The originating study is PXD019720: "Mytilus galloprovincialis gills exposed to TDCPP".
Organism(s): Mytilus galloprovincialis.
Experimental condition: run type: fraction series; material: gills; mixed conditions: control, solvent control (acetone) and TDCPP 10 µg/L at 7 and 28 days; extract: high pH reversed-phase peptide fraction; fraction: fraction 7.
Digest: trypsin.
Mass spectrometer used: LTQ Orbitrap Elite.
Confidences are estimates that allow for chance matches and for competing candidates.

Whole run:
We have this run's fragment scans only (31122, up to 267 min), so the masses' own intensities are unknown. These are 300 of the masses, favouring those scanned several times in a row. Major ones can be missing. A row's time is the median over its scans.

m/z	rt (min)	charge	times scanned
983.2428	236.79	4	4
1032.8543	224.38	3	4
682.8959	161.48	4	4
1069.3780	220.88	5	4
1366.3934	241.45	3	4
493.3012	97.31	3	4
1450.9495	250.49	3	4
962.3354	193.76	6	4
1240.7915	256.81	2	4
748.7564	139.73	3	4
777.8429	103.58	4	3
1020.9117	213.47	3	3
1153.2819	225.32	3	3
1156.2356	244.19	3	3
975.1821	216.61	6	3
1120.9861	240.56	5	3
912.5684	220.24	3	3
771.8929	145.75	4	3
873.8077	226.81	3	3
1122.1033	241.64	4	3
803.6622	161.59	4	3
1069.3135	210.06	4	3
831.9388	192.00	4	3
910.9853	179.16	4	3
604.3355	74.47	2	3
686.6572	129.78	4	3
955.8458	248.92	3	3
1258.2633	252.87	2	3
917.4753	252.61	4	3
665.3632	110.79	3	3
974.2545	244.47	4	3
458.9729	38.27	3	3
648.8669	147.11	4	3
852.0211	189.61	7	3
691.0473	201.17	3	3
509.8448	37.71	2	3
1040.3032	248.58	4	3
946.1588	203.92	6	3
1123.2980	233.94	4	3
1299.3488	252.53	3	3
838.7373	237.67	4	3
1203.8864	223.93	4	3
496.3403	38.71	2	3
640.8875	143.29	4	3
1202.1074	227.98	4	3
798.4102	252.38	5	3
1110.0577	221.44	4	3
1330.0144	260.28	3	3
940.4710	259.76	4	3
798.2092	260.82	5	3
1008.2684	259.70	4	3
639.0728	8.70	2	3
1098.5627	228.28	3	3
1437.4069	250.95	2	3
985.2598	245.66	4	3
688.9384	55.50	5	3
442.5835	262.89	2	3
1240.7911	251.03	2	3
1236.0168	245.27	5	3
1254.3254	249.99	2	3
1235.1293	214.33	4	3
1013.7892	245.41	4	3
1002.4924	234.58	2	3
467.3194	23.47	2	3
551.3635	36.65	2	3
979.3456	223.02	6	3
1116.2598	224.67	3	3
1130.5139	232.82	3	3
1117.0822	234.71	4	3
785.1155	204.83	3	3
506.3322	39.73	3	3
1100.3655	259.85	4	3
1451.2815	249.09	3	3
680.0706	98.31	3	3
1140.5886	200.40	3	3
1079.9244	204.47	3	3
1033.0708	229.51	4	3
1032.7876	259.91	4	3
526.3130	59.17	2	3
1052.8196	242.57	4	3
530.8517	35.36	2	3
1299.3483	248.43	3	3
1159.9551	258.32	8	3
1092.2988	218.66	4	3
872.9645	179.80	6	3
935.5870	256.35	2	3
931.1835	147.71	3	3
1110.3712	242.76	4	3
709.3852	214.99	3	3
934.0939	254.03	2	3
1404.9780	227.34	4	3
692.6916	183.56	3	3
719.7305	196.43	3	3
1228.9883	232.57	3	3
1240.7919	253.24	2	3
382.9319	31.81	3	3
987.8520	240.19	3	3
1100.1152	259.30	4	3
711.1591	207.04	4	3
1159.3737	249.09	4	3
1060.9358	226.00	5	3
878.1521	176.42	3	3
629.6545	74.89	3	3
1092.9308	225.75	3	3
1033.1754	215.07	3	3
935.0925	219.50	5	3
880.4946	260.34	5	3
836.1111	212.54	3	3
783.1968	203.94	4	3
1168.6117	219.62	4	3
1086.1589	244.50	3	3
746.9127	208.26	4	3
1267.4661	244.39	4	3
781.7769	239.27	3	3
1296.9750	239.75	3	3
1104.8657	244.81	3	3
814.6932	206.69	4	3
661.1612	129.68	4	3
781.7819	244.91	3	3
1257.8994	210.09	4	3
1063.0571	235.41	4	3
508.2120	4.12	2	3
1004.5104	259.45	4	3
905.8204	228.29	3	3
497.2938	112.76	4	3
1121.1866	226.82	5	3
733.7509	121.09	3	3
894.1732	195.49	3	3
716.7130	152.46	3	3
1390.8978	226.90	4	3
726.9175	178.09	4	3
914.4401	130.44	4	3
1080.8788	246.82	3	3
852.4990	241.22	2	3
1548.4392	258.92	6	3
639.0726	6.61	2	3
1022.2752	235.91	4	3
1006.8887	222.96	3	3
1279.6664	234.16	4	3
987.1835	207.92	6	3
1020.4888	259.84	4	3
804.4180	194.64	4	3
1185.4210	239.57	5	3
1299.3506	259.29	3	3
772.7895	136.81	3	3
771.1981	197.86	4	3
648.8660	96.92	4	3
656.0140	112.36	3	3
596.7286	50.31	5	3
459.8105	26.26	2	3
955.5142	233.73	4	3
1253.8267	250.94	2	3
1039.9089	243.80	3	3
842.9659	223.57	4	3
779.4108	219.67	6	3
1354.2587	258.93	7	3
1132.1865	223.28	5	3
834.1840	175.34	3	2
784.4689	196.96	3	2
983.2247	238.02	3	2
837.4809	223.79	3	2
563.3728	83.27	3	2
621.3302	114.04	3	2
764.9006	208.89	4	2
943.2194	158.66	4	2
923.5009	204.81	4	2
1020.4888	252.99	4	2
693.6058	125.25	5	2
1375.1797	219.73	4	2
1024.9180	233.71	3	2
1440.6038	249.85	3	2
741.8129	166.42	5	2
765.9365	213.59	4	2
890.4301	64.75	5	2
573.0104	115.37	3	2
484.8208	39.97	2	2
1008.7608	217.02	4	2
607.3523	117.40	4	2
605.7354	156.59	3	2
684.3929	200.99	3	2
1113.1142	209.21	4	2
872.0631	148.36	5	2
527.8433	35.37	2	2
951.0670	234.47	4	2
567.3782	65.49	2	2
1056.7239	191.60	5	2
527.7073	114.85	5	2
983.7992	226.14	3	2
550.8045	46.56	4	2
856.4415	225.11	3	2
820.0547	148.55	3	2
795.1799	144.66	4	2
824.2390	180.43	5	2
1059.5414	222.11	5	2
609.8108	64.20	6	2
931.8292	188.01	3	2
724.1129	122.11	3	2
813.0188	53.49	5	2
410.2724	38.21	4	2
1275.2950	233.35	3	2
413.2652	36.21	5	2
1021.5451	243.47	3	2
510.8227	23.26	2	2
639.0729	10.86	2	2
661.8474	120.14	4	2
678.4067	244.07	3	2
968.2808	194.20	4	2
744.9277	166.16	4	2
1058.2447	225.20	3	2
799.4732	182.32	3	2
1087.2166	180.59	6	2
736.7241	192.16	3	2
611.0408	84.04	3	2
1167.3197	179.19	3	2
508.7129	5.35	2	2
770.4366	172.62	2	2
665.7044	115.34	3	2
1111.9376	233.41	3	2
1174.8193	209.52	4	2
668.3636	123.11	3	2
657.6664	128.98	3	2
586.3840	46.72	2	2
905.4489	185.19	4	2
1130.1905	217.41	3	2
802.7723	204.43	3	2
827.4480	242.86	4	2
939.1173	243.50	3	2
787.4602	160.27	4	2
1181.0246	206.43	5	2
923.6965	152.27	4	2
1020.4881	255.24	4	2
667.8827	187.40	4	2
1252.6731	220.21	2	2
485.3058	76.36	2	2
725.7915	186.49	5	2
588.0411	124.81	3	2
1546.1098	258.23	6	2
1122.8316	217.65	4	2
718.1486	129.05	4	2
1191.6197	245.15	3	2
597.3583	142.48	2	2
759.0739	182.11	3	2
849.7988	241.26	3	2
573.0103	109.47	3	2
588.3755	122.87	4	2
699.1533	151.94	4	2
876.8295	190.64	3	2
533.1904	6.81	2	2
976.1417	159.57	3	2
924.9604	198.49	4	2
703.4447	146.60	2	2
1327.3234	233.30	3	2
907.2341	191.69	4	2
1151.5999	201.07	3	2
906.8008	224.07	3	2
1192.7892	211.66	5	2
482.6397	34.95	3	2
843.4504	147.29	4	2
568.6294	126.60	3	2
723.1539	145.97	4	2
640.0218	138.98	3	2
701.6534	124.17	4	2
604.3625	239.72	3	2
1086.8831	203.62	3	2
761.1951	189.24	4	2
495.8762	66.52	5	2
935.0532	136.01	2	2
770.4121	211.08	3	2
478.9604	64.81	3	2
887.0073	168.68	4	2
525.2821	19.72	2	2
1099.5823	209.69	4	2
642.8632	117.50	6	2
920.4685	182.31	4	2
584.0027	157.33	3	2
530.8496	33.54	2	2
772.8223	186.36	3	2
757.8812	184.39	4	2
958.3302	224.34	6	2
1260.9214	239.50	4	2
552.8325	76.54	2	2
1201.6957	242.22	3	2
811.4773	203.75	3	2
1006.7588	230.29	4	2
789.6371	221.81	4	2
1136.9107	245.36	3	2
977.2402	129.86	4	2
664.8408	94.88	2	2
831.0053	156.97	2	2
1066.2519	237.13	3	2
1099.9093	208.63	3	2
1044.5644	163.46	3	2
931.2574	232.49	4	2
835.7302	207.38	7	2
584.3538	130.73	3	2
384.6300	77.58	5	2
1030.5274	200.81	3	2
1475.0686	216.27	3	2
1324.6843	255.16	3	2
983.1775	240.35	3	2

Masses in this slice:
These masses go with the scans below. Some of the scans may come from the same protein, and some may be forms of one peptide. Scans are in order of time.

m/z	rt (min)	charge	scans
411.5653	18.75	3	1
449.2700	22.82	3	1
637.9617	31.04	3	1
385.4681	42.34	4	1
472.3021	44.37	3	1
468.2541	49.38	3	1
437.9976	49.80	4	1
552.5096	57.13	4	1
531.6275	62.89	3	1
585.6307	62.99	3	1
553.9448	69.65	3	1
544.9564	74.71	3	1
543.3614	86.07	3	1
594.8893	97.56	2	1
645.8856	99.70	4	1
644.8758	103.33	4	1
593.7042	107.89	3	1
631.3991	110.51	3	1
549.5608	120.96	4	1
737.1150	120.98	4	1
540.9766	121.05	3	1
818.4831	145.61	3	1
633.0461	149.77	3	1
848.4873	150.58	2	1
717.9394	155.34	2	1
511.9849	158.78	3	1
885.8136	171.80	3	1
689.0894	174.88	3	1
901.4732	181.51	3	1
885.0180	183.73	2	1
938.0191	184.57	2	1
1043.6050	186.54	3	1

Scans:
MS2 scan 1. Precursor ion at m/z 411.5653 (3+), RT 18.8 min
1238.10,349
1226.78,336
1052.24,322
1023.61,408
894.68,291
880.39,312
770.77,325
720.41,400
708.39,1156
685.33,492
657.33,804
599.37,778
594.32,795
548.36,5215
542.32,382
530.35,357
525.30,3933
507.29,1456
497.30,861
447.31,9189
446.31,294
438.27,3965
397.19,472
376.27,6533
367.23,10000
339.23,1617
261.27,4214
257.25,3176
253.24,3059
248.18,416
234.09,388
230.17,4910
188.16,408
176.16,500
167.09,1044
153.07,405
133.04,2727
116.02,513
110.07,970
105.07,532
Top candidate: (+229.16)-HASC(+57.02)TAK(+229.16) [confident]
Peaks accounted for:
110.07 immonium H
133.04 immonium C(cam)
230.17 tag ion
339.23 a1
367.23 b1
376.27 y1
438.27 b2
447.31 y2
497.30 a3
507.29 b3-H2O
525.30 b3
530.35 y3-H2O
548.36 y3
657.33 a4
685.33 b4
708.39 y4

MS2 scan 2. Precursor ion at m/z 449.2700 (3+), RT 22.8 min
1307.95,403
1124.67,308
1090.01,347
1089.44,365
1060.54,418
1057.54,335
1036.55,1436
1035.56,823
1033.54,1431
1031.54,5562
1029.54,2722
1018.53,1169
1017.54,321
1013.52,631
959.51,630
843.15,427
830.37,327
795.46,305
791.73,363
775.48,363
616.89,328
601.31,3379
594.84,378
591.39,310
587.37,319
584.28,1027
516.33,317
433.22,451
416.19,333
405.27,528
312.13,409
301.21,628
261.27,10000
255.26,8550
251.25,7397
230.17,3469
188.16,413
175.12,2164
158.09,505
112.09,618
Top candidate: (+229.16)-ASK(+229.16)PASGNR [fairly confident]
Peaks accounted for:
112.09 immonium R-NH3
158.09 y1-NH3
175.12 y1
230.17 tag ion
301.21 b1
416.19 y4-NH3
433.22 y4
584.28 y6-NH3
601.31 y6

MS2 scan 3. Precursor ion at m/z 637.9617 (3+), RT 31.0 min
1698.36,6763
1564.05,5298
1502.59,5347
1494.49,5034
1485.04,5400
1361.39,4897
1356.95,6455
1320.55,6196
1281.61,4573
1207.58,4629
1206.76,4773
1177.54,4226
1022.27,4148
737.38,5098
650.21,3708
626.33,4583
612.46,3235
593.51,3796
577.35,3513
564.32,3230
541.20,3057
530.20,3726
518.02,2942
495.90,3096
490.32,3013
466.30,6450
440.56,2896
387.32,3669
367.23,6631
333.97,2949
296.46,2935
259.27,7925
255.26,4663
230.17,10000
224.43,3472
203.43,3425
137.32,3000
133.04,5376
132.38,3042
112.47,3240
Top candidate: (+229.16)-HVC(+57.02)C(+57.02)C(+57.02)QTC(+57.02)SNK(+229.16) [confident]
Peaks accounted for:
133.04 immonium C(cam)
230.17 tag ion
367.23 b1
466.30 b2
490.32 y2
577.35 y3
626.33 b3
737.38 y4

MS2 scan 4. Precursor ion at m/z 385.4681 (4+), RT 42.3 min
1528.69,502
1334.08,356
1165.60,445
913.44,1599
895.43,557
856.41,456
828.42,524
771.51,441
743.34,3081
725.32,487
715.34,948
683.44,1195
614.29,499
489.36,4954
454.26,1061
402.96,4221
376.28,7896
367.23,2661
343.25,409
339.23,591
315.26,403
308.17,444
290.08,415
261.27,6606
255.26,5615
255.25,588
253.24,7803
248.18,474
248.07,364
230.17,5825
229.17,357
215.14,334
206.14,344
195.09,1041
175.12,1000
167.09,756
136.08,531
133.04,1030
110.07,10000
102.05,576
Top candidate: (+229.16)-HSC(+57.02)EIGHIK(+229.16) [confident]
Peaks accounted for:
102.05 immonium E
110.07 immonium H
133.04 immonium C(cam)
167.09 internal-GH-CO
195.09 internal-GH
230.17 tag ion
248.07 internal-SC(+57.02)
290.08 internal-C(+57.02)E
308.17 internal-IGH
339.23 a1
367.23 b1
376.28 y1
454.26 b2
489.36 y2
614.29 b3
683.44 y4
715.34 a4
725.32 b4-H2O
743.34 b4
828.42 a5
856.41 b5
895.43 b6-H2O
913.44 b6

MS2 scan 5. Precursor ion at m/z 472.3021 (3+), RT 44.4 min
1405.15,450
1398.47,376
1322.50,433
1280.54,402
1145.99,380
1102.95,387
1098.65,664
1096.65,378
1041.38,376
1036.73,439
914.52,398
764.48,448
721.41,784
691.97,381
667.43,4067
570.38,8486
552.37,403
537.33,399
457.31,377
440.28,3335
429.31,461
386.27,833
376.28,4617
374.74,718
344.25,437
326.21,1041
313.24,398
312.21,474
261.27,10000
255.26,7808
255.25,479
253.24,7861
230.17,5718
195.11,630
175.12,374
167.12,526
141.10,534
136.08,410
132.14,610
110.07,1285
Top candidate: (+229.16)-RAPPPPPPK(+229.16) [fairly confident]
Peaks accounted for:
230.17 tag ion
326.21 b4++
374.74 b5++
376.28 y1
386.27 b1
429.31 a2
440.28 b2-NH3
457.31 b2
537.33 b3-NH3
552.37 y3-H2O
570.38 y3
667.43 y4
764.48 y5

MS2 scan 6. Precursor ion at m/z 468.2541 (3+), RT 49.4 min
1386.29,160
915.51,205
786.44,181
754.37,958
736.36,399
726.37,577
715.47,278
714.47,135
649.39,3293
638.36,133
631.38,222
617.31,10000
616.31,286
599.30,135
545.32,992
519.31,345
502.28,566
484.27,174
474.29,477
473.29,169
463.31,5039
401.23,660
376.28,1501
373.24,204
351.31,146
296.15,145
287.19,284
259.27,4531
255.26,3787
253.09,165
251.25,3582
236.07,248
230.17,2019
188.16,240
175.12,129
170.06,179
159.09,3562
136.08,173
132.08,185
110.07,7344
Top candidate: (+229.16)-GNTDHWSK(+229.16) [confident]
Peaks accounted for:
110.07 immonium H
159.09 immonium W
230.17 tag ion
253.09 internal-DH
287.19 b1
373.24 a2
376.28 y1
401.23 b2
463.31 y2
474.29 a3
484.27 b3-H2O
502.28 b3
599.30 b4-H2O
617.31 b4
631.38 y3-H2O
649.39 y3
726.37 a5
736.36 b5-H2O
754.37 b5
786.44 y4

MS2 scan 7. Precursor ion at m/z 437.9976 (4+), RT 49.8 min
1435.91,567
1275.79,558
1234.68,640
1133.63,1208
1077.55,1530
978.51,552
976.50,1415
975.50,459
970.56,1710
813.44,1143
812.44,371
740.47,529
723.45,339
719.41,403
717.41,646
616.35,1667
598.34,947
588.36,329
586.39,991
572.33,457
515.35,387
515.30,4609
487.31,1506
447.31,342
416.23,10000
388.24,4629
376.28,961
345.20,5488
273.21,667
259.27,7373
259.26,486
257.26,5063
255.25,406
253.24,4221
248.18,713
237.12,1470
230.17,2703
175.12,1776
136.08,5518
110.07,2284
Top candidate: (+229.16)-DAVTYTEHAK(+229.16)R [confident]
Peaks accounted for:
110.07 immonium H
136.08 immonium Y
175.12 y1
230.17 tag ion
345.20 b1
388.24 a2
416.23 b2
487.31 a3
515.30 b3
515.35 y2-NH3
586.39 y3-NH3
588.36 a4
598.34 b4-H2O
616.35 b4
723.45 y4-NH3
740.47 y4
970.56 y6
1133.63 y7
1234.68 y8

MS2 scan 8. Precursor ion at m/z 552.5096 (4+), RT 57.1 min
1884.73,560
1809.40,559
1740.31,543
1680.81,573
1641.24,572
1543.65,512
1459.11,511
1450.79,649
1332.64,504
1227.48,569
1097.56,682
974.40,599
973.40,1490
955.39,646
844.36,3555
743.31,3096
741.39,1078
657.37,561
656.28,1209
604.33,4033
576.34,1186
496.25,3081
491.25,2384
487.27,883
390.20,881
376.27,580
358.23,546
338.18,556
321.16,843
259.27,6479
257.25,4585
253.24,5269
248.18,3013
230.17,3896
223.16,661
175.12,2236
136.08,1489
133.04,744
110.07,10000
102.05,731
Top candidate: (+229.16)-C(+57.02)TIHLQDHETSC(+57.02)SAYR [confident]
Peaks accounted for:
102.05 immonium E
110.07 immonium H
133.04 immonium C(cam)
136.08 immonium Y
175.12 y1
230.17 tag ion
321.16 y2-NH3
338.18 y2
390.20 b1
491.25 b2
496.25 y4
576.34 a3
604.33 b3
656.28 y5
741.39 b4
743.31 y6
844.36 y7
955.39 y8-H2O
973.40 y8
1097.56 b7

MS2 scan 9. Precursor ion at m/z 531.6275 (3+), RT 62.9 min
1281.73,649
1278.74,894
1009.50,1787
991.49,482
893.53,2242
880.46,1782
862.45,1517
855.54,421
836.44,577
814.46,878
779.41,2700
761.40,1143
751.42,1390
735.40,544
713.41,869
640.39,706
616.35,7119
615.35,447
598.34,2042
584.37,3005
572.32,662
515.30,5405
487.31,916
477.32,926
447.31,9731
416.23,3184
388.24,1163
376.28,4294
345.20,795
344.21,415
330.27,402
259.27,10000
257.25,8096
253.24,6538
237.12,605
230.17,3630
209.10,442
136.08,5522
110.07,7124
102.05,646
Against scan 7, the neutral mass is about 156.10 Da lighter. Recurring here: scan 7's b1, b2, b3 and b4. Moved by the same mass: scan 7's y4 to 584.37 (y3 here), y6 to 814.46 (y5 here).
Top candidate: (+229.16)-DAVTYTEHAK(+229.16) [confident]
Peaks accounted for:
102.05 immonium E
110.07 immonium H
136.08 immonium Y
209.10 internal-HA
230.17 tag ion
345.20 b1
376.28 y1
388.24 a2
416.23 b2
447.31 y2
487.31 a3
515.30 b3
584.37 y3
598.34 b4-H2O
616.35 b4
713.41 y4
751.42 a5
761.40 b5-H2O
779.41 b5
814.46 y5
862.45 b6-H2O
880.46 b6
991.49 b7-H2O
1009.50 b7

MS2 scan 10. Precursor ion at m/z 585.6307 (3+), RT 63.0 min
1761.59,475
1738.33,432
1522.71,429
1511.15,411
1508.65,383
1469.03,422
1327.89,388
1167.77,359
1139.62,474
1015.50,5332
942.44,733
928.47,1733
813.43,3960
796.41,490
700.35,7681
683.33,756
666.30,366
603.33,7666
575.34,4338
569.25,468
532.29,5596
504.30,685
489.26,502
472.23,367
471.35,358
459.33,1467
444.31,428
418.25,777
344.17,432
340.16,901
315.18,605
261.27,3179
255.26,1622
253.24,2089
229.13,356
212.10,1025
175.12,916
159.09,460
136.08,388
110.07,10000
Top candidate: (+229.16)-TSNAHSDIPNQWR [confident]
Peaks accounted for:
110.07 immonium H
159.09 immonium W
175.12 y1
212.10 internal-PN
340.16 internal-PNQ
344.17 y2-NH3
418.25 b2
472.23 y3-NH3
489.26 y3
504.30 a3
532.29 b3
575.34 a4
603.33 b4
683.33 y5-NH3
700.35 y5
796.41 y6-NH3
813.43 y6
928.47 y7
942.44 b7
1015.50 y8

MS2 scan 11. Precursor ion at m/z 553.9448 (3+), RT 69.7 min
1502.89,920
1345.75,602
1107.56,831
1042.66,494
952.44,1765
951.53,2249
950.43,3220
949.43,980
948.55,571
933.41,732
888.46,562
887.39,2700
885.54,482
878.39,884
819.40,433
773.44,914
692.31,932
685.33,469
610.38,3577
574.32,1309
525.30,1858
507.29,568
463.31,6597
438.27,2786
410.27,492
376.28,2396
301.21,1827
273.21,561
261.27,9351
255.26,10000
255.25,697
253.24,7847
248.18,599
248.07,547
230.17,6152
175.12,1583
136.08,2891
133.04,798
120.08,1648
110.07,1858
Top candidate: (+229.16)-AHSC(+57.02)SDYFSK(+229.16) [confident]
Peaks accounted for:
110.07 immonium H
120.08 immonium F
133.04 immonium C(cam)
136.08 immonium Y
230.17 tag ion
273.21 a1
301.21 b1
376.28 y1
410.27 a2
438.27 b2
463.31 y2
507.29 b3-H2O
525.30 b3
610.38 y3
685.33 b4
773.44 y4
887.39 b6
888.46 y5

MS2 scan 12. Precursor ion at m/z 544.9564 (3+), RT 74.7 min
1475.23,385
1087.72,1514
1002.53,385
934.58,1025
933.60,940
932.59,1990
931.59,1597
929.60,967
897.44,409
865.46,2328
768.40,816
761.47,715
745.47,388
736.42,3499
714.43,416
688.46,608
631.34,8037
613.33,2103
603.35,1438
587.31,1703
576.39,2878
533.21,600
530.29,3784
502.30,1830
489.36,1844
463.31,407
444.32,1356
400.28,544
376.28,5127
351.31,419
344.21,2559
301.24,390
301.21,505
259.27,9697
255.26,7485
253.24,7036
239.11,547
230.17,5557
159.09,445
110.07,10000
Top candidate: (+229.16)-NWTHEC(+57.02)SIK(+229.16) [confident]
Peaks accounted for:
110.07 immonium H
159.09 immonium W
230.17 tag ion
239.11 internal-TH
344.21 b1
376.28 y1
489.36 y2
502.30 a2
530.29 b2
576.39 y3
603.35 a3
613.33 b3-H2O
631.34 b3
736.42 y4
768.40 b4
865.46 y5
897.44 b5
1002.53 y6

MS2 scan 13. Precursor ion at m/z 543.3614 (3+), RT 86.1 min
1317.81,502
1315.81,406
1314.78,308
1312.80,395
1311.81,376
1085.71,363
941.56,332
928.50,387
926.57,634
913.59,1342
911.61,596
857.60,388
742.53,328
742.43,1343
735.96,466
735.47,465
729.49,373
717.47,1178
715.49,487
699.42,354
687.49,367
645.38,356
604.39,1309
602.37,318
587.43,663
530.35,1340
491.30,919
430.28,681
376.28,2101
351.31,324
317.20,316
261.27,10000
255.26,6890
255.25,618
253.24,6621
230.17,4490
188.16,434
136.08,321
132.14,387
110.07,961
Top candidate: (+229.16)-K(+229.16)QPVIIDK(+229.16) [confident]
Peaks accounted for:
230.17 tag ion
376.28 y1
491.30 y2
587.43 b1
604.39 y3
687.49 a2
715.49 b2
717.47 y4
911.61 b4
913.59 y6

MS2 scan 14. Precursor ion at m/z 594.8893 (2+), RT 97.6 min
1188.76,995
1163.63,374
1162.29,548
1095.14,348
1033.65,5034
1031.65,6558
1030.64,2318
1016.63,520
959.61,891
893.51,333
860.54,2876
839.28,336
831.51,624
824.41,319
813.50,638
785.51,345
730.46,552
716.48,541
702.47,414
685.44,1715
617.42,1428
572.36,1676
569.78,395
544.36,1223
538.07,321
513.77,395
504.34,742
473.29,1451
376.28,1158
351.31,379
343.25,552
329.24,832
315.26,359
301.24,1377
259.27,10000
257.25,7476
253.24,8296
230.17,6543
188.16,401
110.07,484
Top candidate: (+229.16)-VGSVLQK(+229.16) [confident]
Peaks accounted for:
230.17 tag ion
301.24 a1
329.24 b1
376.28 y1
473.29 b3
504.34 y2
544.36 a4
572.36 b4
617.42 y3
685.44 b5
716.48 y4
785.51 y5-H2O
813.50 b6
860.54 y6
1188.76 precursor

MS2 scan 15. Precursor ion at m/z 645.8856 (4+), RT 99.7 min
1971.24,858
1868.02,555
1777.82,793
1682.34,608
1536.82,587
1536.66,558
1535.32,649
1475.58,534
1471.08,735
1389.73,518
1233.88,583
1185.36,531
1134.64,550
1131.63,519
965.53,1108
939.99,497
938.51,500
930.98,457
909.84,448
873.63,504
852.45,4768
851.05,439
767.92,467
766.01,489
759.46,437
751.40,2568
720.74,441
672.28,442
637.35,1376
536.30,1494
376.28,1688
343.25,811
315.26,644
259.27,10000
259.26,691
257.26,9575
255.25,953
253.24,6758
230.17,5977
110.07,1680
Top candidate: (+229.16)-LTK(+229.16)DDK(+229.16)NIITNTC(+57.02)K(+229.16) [confident]
Peaks accounted for:
230.17 tag ion
315.26 a1
343.25 b1
376.28 y1
536.30 y2
637.35 y3
751.40 y4
852.45 y5
965.53 y6

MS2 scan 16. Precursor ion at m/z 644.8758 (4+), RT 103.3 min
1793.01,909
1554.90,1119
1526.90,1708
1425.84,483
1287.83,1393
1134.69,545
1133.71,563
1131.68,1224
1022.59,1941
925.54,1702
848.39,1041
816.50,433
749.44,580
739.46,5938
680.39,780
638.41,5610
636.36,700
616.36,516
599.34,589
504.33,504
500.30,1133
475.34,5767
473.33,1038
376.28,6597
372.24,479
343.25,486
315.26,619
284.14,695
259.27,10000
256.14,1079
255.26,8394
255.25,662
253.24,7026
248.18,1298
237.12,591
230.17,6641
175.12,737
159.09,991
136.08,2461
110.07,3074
Top candidate: (+229.16)-TREPLK(+229.16)QNEPWTYVK(+229.16) [confident]
Peaks accounted for:
136.08 immonium Y
159.09 immonium W
230.17 tag ion
376.28 y1
475.34 y2
599.34 b3-NH3
616.36 b3
638.41 y3
739.46 y4
749.44 y14+++
925.54 y5
1022.59 y6
1425.84 b8
1526.90 a9
1554.90 b9

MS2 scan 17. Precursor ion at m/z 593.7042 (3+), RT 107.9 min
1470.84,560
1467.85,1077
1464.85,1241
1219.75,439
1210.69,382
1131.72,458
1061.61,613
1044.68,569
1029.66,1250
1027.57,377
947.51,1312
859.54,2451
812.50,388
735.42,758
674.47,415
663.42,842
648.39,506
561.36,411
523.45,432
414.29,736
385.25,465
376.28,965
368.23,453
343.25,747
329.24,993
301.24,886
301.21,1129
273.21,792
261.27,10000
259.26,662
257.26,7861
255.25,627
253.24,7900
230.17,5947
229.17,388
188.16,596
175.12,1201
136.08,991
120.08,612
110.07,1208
Top candidate: (+229.16)-ALFSSPDVK(+229.16)K(+229.16) [fairly confident]
Peaks accounted for:
120.08 immonium F
230.17 tag ion
273.21 a1
301.21 b1
376.28 y1
414.29 b2
561.36 b3
648.39 b4
735.42 b5
947.51 b7
1044.68 y5
1131.72 y6

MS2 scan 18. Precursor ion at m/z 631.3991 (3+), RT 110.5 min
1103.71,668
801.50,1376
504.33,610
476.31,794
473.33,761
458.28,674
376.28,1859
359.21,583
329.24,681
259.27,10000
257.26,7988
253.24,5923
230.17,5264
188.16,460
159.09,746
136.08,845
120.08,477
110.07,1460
Top candidate: (+229.16)-EVLK(+229.16)YPSIQK(+229.16) [fairly confident]
Peaks accounted for:
136.08 immonium Y
230.17 tag ion
359.21 b1
376.28 y1
458.28 b2
504.33 y2
801.50 y5

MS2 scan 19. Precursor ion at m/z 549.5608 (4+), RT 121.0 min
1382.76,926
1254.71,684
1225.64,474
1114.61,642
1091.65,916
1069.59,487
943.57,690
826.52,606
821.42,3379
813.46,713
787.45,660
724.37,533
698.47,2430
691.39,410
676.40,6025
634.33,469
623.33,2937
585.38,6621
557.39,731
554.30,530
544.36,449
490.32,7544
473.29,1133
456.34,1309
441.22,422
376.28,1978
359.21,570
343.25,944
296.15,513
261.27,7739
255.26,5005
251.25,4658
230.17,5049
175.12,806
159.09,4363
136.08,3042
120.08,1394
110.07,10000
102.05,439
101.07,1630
Top candidate: (+229.16)-ELK(+229.16)DFYQHWNK(+229.16) [confident]
Peaks accounted for:
101.07 immonium Q
102.05 immonium E
110.07 immonium H
120.08 immonium F
136.08 immonium Y
159.09 immonium W
230.17 tag ion
359.21 b1
376.28 y1
473.29 y2-NH3
490.32 y2
676.40 y3
813.46 y4
1091.65 b5
1254.71 b6
1382.76 b7

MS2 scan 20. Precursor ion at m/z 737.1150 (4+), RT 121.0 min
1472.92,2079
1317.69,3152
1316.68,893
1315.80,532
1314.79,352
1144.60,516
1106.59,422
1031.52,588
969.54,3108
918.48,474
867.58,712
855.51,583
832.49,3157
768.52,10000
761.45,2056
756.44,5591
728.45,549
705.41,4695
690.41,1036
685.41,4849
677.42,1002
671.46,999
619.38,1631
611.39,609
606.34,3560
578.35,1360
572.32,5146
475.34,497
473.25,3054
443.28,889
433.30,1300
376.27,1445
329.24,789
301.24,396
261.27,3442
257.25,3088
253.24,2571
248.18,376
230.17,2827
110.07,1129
Top candidate: (+229.16)-GADVLAVNC(+57.02)QGYC(+57.02)AMHHAAAWGK(+229.16) [confident]
Peaks accounted for:
110.07 immonium H
230.17 tag ion
376.27 y1
433.30 y2
473.25 b3
572.32 b4
619.38 y3
685.41 b5
690.41 y4
728.45 a6
756.44 b6
761.45 y5
832.49 y6
855.51 b7

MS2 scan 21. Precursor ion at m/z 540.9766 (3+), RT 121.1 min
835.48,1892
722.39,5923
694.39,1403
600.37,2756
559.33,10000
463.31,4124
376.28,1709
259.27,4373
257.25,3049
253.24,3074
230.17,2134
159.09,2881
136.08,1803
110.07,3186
Top candidate: (+229.16)-TIDYIWHSK(+229.16) [confident]
Peaks accounted for:
110.07 immonium H
136.08 immonium Y
159.09 immonium W
230.17 tag ion
376.28 y1
463.31 y2
559.33 b3
600.37 y3
694.39 a4
722.39 b4
835.48 b5

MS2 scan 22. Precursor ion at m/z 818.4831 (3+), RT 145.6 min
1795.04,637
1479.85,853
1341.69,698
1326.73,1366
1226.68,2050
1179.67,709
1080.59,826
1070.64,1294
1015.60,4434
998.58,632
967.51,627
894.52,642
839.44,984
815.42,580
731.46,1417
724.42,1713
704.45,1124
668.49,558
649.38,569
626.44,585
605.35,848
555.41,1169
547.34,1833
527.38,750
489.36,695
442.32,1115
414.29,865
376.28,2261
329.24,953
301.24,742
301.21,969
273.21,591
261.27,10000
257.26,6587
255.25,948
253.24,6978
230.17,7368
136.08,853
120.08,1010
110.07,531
Top candidate: (+229.16)-ALLVK(+229.16)EN(+0.98)GQFYAIGNK(+229.16) [fairly confident]
Peaks accounted for:
120.08 immonium F
136.08 immonium Y
230.17 tag ion
273.21 a1
301.21 b1
376.28 y1
414.29 b2
527.38 b3
547.34 y3
626.44 b4
731.46 y5
894.52 y6
1226.68 y9
1341.69 y10

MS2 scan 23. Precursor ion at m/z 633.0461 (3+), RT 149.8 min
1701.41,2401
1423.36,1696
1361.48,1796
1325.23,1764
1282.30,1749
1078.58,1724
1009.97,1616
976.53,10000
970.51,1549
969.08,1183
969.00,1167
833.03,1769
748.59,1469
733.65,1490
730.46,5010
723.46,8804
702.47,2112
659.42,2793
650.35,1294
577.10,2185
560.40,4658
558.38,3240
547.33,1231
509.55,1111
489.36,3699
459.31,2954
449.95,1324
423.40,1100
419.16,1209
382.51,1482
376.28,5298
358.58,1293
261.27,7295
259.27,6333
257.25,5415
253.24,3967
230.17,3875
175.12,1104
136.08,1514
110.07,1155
Top candidate: K(+229.16)TVTAMDVVYALK(+229.16) [confident]
Peaks accounted for:
136.08 immonium Y
230.17 tag ion
376.28 y1
419.16 internal-TAMD
459.31 b2
489.36 y2
558.38 b3
560.40 y3
659.42 b4
702.47 a5
723.46 y4
730.46 b5
976.53 b7

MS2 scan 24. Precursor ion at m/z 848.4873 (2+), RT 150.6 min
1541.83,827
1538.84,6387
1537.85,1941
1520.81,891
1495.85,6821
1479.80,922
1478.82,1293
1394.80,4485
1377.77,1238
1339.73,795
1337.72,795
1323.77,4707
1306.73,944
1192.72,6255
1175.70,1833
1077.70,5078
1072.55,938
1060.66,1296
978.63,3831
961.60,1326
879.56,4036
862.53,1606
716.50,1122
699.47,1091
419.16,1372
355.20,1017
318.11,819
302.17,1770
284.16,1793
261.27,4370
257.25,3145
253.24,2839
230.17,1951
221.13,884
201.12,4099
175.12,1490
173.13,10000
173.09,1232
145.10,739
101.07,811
Top candidate: TVTAMDVVYALK(+229.16)R [confident]
Peaks accounted for:
145.10 internal-TA-CO
173.09 internal-TA
173.13 a2
175.12 y1
201.12 b2
230.17 tag ion
284.16 b3-H2O
302.17 b3
318.11 internal-AMD
355.20 b4-H2O
419.16 internal-TAMD
699.47 y4-NH3
716.50 y4
862.53 y5-NH3
879.56 y5
961.60 y6-NH3
978.63 y6
1060.66 y7-NH3
1077.70 y7
1175.70 y8-NH3
1192.72 y8
1306.73 y9-NH3
1323.77 y9
1377.77 y10-NH3
1394.80 y10
1478.82 y11-NH3
1495.85 y11

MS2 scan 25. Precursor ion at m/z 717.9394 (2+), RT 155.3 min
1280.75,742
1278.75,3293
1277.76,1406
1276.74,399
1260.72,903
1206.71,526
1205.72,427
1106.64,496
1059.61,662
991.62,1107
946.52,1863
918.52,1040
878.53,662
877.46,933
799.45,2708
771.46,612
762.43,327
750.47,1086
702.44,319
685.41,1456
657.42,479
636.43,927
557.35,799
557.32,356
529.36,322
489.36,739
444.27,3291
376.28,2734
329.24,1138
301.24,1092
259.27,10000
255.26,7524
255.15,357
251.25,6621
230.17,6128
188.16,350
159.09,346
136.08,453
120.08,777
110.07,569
Top candidate: (+229.16)-VDLQNFIK(+229.16) [confident]
Peaks accounted for:
120.08 immonium F
230.17 tag ion
301.24 a1
329.24 b1
376.28 y1
444.27 b2
489.36 y2
529.36 a3
557.35 b3
636.43 y3
657.42 a4
685.41 b4
750.47 y4
771.46 a5
799.45 b5
878.53 y5
918.52 a6
946.52 b6
991.62 y6
1059.61 b7
1106.64 y7

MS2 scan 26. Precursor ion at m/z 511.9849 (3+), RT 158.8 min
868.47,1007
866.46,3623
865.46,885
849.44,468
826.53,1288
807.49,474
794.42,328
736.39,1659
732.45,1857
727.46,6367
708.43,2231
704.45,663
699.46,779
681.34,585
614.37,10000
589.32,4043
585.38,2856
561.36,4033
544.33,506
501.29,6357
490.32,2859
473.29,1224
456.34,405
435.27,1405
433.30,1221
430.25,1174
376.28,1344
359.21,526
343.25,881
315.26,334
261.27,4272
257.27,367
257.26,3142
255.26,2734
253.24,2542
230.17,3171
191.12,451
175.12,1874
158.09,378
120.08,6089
Top candidate: (+229.16)-EAALLVFANK(+229.16) [confident]
Peaks accounted for:
120.08 immonium F
230.17 tag ion
359.21 b1
376.28 y1
430.25 b2
473.29 a3
490.32 y2
501.29 b3
544.33 y3-NH3
561.36 y3
614.37 b4
699.46 a5
708.43 y4
727.46 b5
807.49 y5
826.53 b6

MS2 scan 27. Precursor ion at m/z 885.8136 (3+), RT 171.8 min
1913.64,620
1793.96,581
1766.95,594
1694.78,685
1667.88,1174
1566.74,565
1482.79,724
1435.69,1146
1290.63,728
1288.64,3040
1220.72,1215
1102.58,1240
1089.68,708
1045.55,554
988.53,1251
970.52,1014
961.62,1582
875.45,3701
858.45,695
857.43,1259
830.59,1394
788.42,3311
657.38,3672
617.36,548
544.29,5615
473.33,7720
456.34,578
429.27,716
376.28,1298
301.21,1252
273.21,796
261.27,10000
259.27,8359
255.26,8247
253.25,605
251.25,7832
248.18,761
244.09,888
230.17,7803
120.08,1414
Top candidate: (+229.16)-AQDLMSLGGADFMQMK(+229.16)PK(+229.16) [confident]
Peaks accounted for:
120.08 immonium F
230.17 tag ion
244.09 internal-QD
273.21 a1
301.21 b1
376.28 y1
429.27 b2
473.33 y2
544.29 b3
617.36 internal-QMK(+229.16)
657.38 b4
788.42 b5
830.59 y3
857.43 b6-H2O
875.45 b6
961.62 y4
970.52 b7-H2O
988.53 b7
1045.55 b8
1089.68 y5
1102.58 b9
1220.72 y6
1288.64 b11
1435.69 b12
1482.79 y8
1566.74 b13
1667.88 y11
1694.78 b14

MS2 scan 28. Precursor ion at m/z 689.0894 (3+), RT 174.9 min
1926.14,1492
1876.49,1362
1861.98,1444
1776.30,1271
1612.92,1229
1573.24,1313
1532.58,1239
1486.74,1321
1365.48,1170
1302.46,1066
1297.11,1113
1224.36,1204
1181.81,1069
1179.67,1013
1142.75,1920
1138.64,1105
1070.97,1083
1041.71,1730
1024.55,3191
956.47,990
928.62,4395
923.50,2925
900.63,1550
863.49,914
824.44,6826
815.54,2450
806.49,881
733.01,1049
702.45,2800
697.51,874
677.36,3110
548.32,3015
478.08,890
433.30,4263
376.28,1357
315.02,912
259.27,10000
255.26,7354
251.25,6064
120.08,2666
Top candidate: (+229.16)-K(+229.16)DLLITVFEN(+0.98)GK(+229.16) [confident]
Peaks accounted for:
120.08 immonium F
376.28 y1
433.30 y2
548.32 y3
677.36 y4
702.45 b2
815.54 b3
824.44 y5
900.63 a4
923.50 y6
928.62 b4
1024.55 y7
1041.71 b5
1142.75 b6

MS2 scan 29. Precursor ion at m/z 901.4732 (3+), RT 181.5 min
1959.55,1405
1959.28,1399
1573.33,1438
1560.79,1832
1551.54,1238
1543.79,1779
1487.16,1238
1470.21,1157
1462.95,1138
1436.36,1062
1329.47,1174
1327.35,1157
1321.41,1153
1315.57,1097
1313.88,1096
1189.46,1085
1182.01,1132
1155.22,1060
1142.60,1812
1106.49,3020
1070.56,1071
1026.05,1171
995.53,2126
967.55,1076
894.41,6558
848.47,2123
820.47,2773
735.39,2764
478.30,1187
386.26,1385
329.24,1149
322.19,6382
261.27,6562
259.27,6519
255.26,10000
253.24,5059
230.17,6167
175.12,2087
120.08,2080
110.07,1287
Top candidate: (+229.16)-VGYEGIFFPK(+229.16)PDSPC(+57.02)LDFR [confident]
Peaks accounted for:
120.08 immonium F
175.12 y1
230.17 tag ion
322.19 y2
329.24 b1
386.26 b2
735.39 b5
820.47 a6
848.47 b6
894.41 y7
967.55 a7
995.53 b7
1106.49 y9
1142.60 b8
1543.79 y11-NH3
1560.79 y11

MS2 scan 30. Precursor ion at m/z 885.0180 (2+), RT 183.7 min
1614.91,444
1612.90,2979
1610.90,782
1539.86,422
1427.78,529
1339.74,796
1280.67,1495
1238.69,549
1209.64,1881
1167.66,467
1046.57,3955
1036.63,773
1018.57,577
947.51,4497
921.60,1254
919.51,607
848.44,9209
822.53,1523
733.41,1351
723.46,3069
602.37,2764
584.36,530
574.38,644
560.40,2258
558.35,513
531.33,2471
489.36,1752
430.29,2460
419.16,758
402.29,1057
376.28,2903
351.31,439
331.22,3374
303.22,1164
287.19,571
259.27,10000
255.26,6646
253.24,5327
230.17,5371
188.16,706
Compared with scan 23, the neutral mass is about 128.10 Da lighter. Recurring here: scan 23's y1, y2, y3 and y4. Shifted by that mass: that scan's b2 to 331.22 (b1 here), b3 to 430.29 (b2 here), b4 to 531.33 (b3 here), b5 to 602.37 (b4 here), b7 to 848.44 (b6 here).
Top candidate: (+229.16)-TVTAMDVVYALK(+229.16) [confident]
Peaks accounted for:
230.17 tag ion
303.22 a1
331.22 b1
376.28 y1
402.29 a2
419.16 internal-TAMD
430.29 b2
489.36 y2
531.33 b3
560.40 y3
574.38 a4
584.36 b4-H2O
602.37 b4
723.46 y4
733.41 b5
822.53 y5
848.44 b6
919.51 a7
921.60 y6
947.51 b7
1018.57 a8
1036.63 y7
1046.57 b8
1167.66 y8
1209.64 b9
1238.69 y9
1280.67 b10
1339.74 y10

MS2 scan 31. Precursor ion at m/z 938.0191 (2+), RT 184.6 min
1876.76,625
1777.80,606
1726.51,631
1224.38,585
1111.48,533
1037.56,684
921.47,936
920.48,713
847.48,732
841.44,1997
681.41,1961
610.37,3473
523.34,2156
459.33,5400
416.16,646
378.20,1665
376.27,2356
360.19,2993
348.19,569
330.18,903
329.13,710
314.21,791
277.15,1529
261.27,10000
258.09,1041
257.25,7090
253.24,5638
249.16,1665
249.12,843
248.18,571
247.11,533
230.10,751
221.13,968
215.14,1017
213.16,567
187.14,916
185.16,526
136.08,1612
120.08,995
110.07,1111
Top candidate: LYTLVTFVPC(+57.02)ASFK(+229.16) [confident]
Peaks accounted for:
120.08 immonium F
136.08 immonium Y
249.16 a2
277.15 b2
314.21 internal-TLV
329.13 internal-PC(+57.02)A
330.18 internal-VTF-H2O
348.19 internal-VTF
360.19 b3-H2O
376.27 y1
378.20 b3
416.16 internal-PC(+57.02)AS
523.34 y2
610.37 y3
681.41 y4
841.44 y5
920.48 y6-H2O
921.47 y6-NH3
1037.56 y7

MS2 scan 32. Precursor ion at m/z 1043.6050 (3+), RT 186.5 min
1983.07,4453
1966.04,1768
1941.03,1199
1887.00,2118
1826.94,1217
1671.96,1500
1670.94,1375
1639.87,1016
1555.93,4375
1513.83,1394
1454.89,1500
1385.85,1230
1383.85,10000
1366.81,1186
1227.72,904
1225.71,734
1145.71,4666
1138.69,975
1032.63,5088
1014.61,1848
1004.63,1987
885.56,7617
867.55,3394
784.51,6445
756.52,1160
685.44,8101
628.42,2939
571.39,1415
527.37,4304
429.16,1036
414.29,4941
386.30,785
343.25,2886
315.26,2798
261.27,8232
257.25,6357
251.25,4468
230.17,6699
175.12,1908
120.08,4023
Top candidate: (+229.16)-IALTGVTFLPTDDTAPTK(+229.16)QELLVAR [confident]
Peaks accounted for:
120.08 immonium F
175.12 y1
230.17 tag ion
315.26 a1
343.25 b1
386.30 a2
414.29 b2
429.16 internal-PTDD
527.37 b3
571.39 y5
628.42 b4
685.44 b5
756.52 a6
784.51 b6
867.55 b7-H2O
885.56 b7
1004.63 a8
1014.61 b8-H2O
1032.63 b8
1145.71 b9
1366.81 y10-NH3
1383.85 y10
1454.89 y11
1555.93 y12

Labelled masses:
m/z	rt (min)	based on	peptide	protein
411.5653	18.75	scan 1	(+229.16)-HASC(+57.02)TAK(+229.16)	Microtubule-associated protein 1 (A0A8B6FCP0)
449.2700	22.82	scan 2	(+229.16)-ASK(+229.16)PASGNR	WAS/WASL-interacting protein (A0A8B6C2K3)
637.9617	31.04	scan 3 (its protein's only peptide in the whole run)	(+229.16)-HVC(+57.02)C(+57.02)C(+57.02)QTC(+57.02)SNK(+229.16)	E3 ubiquitin-protein ligase XIAP (A0A8B6HMY2) (rests on one peptide)
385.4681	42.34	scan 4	(+229.16)-HSC(+57.02)EIGHIK(+229.16)	Uncharacterized protein (A0A8B6C995)
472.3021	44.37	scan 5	(+229.16)-RAPPPPPPK(+229.16)	WAS/WASL-interacting protein (A0A8B6C2K3)
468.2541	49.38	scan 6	(+229.16)-GNTDHWSK(+229.16)	ADP-ribosylation factor 1 (A0A8B6D0Q7)
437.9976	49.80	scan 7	(+229.16)-DAVTYTEHAK(+229.16)R	Histone H4 (Q6WV90)
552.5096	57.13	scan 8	(+229.16)-C(+57.02)TIHLQDHETSC(+57.02)SAYR	Microtubule-associated protein 1 (A0A8B6FCP0)
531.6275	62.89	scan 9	(+229.16)-DAVTYTEHAK(+229.16)	Histone H4 (Q6WV90)
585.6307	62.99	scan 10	(+229.16)-TSNAHSDIPNQWR	WAS/WASL-interacting protein (A0A8B6C2K3)
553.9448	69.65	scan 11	(+229.16)-AHSC(+57.02)SDYFSK(+229.16)	Uncharacterized protein (A0A8B6C995)
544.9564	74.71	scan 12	(+229.16)-NWTHEC(+57.02)SIK(+229.16)	Ubiquitin-conjugating enzyme E2 variant (A0A8B6C1D1)
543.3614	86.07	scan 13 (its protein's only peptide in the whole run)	(+229.16)-K(+229.16)QPVIIDK(+229.16)	F-box protein 20 (A0A8B6EA03) (rests on one peptide)
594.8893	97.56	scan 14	(+229.16)-VGSVLQK(+229.16)	Rieske domain-containing protein (A0A8B6CDT6)
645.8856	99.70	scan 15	(+229.16)-LTK(+229.16)DDK(+229.16)NIITNTC(+57.02)K(+229.16)	Ankyrin repeat domain-containing protein 45 (A0A8B6HC94)
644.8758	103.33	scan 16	(+229.16)-TREPLK(+229.16)QNEPWTYVK(+229.16)	Uncharacterized protein (A0A8B6BHI6)
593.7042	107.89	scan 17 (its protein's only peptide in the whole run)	(+229.16)-ALFSSPDVK(+229.16)K(+229.16)	DRBM domain-containing protein (A0A8B6D977) (rests on one peptide)
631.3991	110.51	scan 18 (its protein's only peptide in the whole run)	(+229.16)-EVLK(+229.16)YPSIQK(+229.16)	glutamine--tRNA ligase (A0A8B6FS73) (rests on one peptide)
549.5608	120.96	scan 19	(+229.16)-ELK(+229.16)DFYQHWNK(+229.16)	Microtubule-associated protein 1 (A0A8B6FCP0)
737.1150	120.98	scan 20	(+229.16)-GADVLAVNC(+57.02)QGYC(+57.02)AMHHAAAWGK(+229.16)	Ankyrin repeat domain-containing protein 45 (A0A8B6HC94)
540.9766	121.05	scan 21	(+229.16)-TIDYIWHSK(+229.16)	Nocturnin (A0A8B6D3C4)
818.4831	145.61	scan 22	(+229.16)-ALLVK(+229.16)EN(+0.98)GQFYAIGNK(+229.16)	Rieske domain-containing protein (A0A8B6CDT6)
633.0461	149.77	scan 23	K(+229.16)TVTAMDVVYALK(+229.16)	Histone H4 (Q6WV90)
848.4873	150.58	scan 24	TVTAMDVVYALK(+229.16)R	Histone H4 (Q6WV90)
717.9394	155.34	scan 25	(+229.16)-VDLQNFIK(+229.16)	Ankyrin repeat domain-containing protein 45 (A0A8B6HC94)
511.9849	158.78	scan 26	(+229.16)-EAALLVFANK(+229.16)	ADP-ribosylation factor 1 (A0A8B6D0Q7)
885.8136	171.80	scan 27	(+229.16)-AQDLMSLGGADFMQMK(+229.16)PK(+229.16)	ADP-ribosylation factor 1 (A0A8B6D0Q7)
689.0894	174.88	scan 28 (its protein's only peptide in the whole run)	(+229.16)-K(+229.16)DLLITVFEN(+0.98)GK(+229.16)	Elongation factor 1 alpha-like protein (A0A8B6H473) (rests on one peptide)
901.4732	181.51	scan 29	(+229.16)-VGYEGIFFPK(+229.16)PDSPC(+57.02)LDFR	Nocturnin (A0A8B6D3C4)
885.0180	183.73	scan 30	(+229.16)-TVTAMDVVYALK(+229.16)	Histone H4 (Q6WV90)
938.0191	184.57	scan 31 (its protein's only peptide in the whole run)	LYTLVTFVPC(+57.02)ASFK(+229.16)	Large ribosomal subunit protein eL31 (A0A8B6G8H6) (rests on one peptide)
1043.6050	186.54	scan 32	(+229.16)-IALTGVTFLPTDDTAPTK(+229.16)QELLVAR	26S proteasome non-ATPase regulatory subunit 8 (A0A8B6CYZ6)

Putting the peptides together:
- Scans 1, 8 and 19: 3 peptides of Microtubule-associated protein 1 (MGAL_10B001951, A0A8B6FCP0). These scans cover residues 407-417, 480-486 and 1511-1526 of its 1529 residues.
- Scans 2, 5 and 10: 3 peptides of WAS/WASL-interacting protein (MGAL_10B034013, A0A8B6C2K3). These scans cover residues 25-33, 92-104 and 525-533 of its 533 residues.
- Scans 4 and 11: 2 peptides of Uncharacterized protein (MGAL_10B023534, A0A8B6C995). These scans cover residues 21-29 and 104-113 of its 187 residues.
- Scans 6, 26 and 27: 3 peptides of ADP-ribosylation factor 1 (MGAL_10B027384, A0A8B6D0Q7). These scans cover residues 50-57, 72-89 and 217-226 of its 279 residues.
- Scans 7, 9, 23, 24 and 30: 5 peptides of Histone H4 (Q6WV90). These scans cover residues 69-93 of its 103 residues.
- Scans 14 and 22: 2 peptides of Rieske domain-containing protein (MGAL_10B086507, A0A8B6CDT6). These scans cover residues 421-436 and 699-705 of its 939 residues.
- Scans 15, 20 and 25: 3 peptides of Ankyrin repeat domain-containing protein 45 (MGAL_10B010104, A0A8B6HC94). These scans cover residues 108-130, 177-184 and 200-213 of its 259 residues.
- Scans 21 and 29: 2 peptides of Nocturnin (MGAL_10B026101, A0A8B6D3C4). These scans cover residues 107-125 and 278-286 of its 327 residues.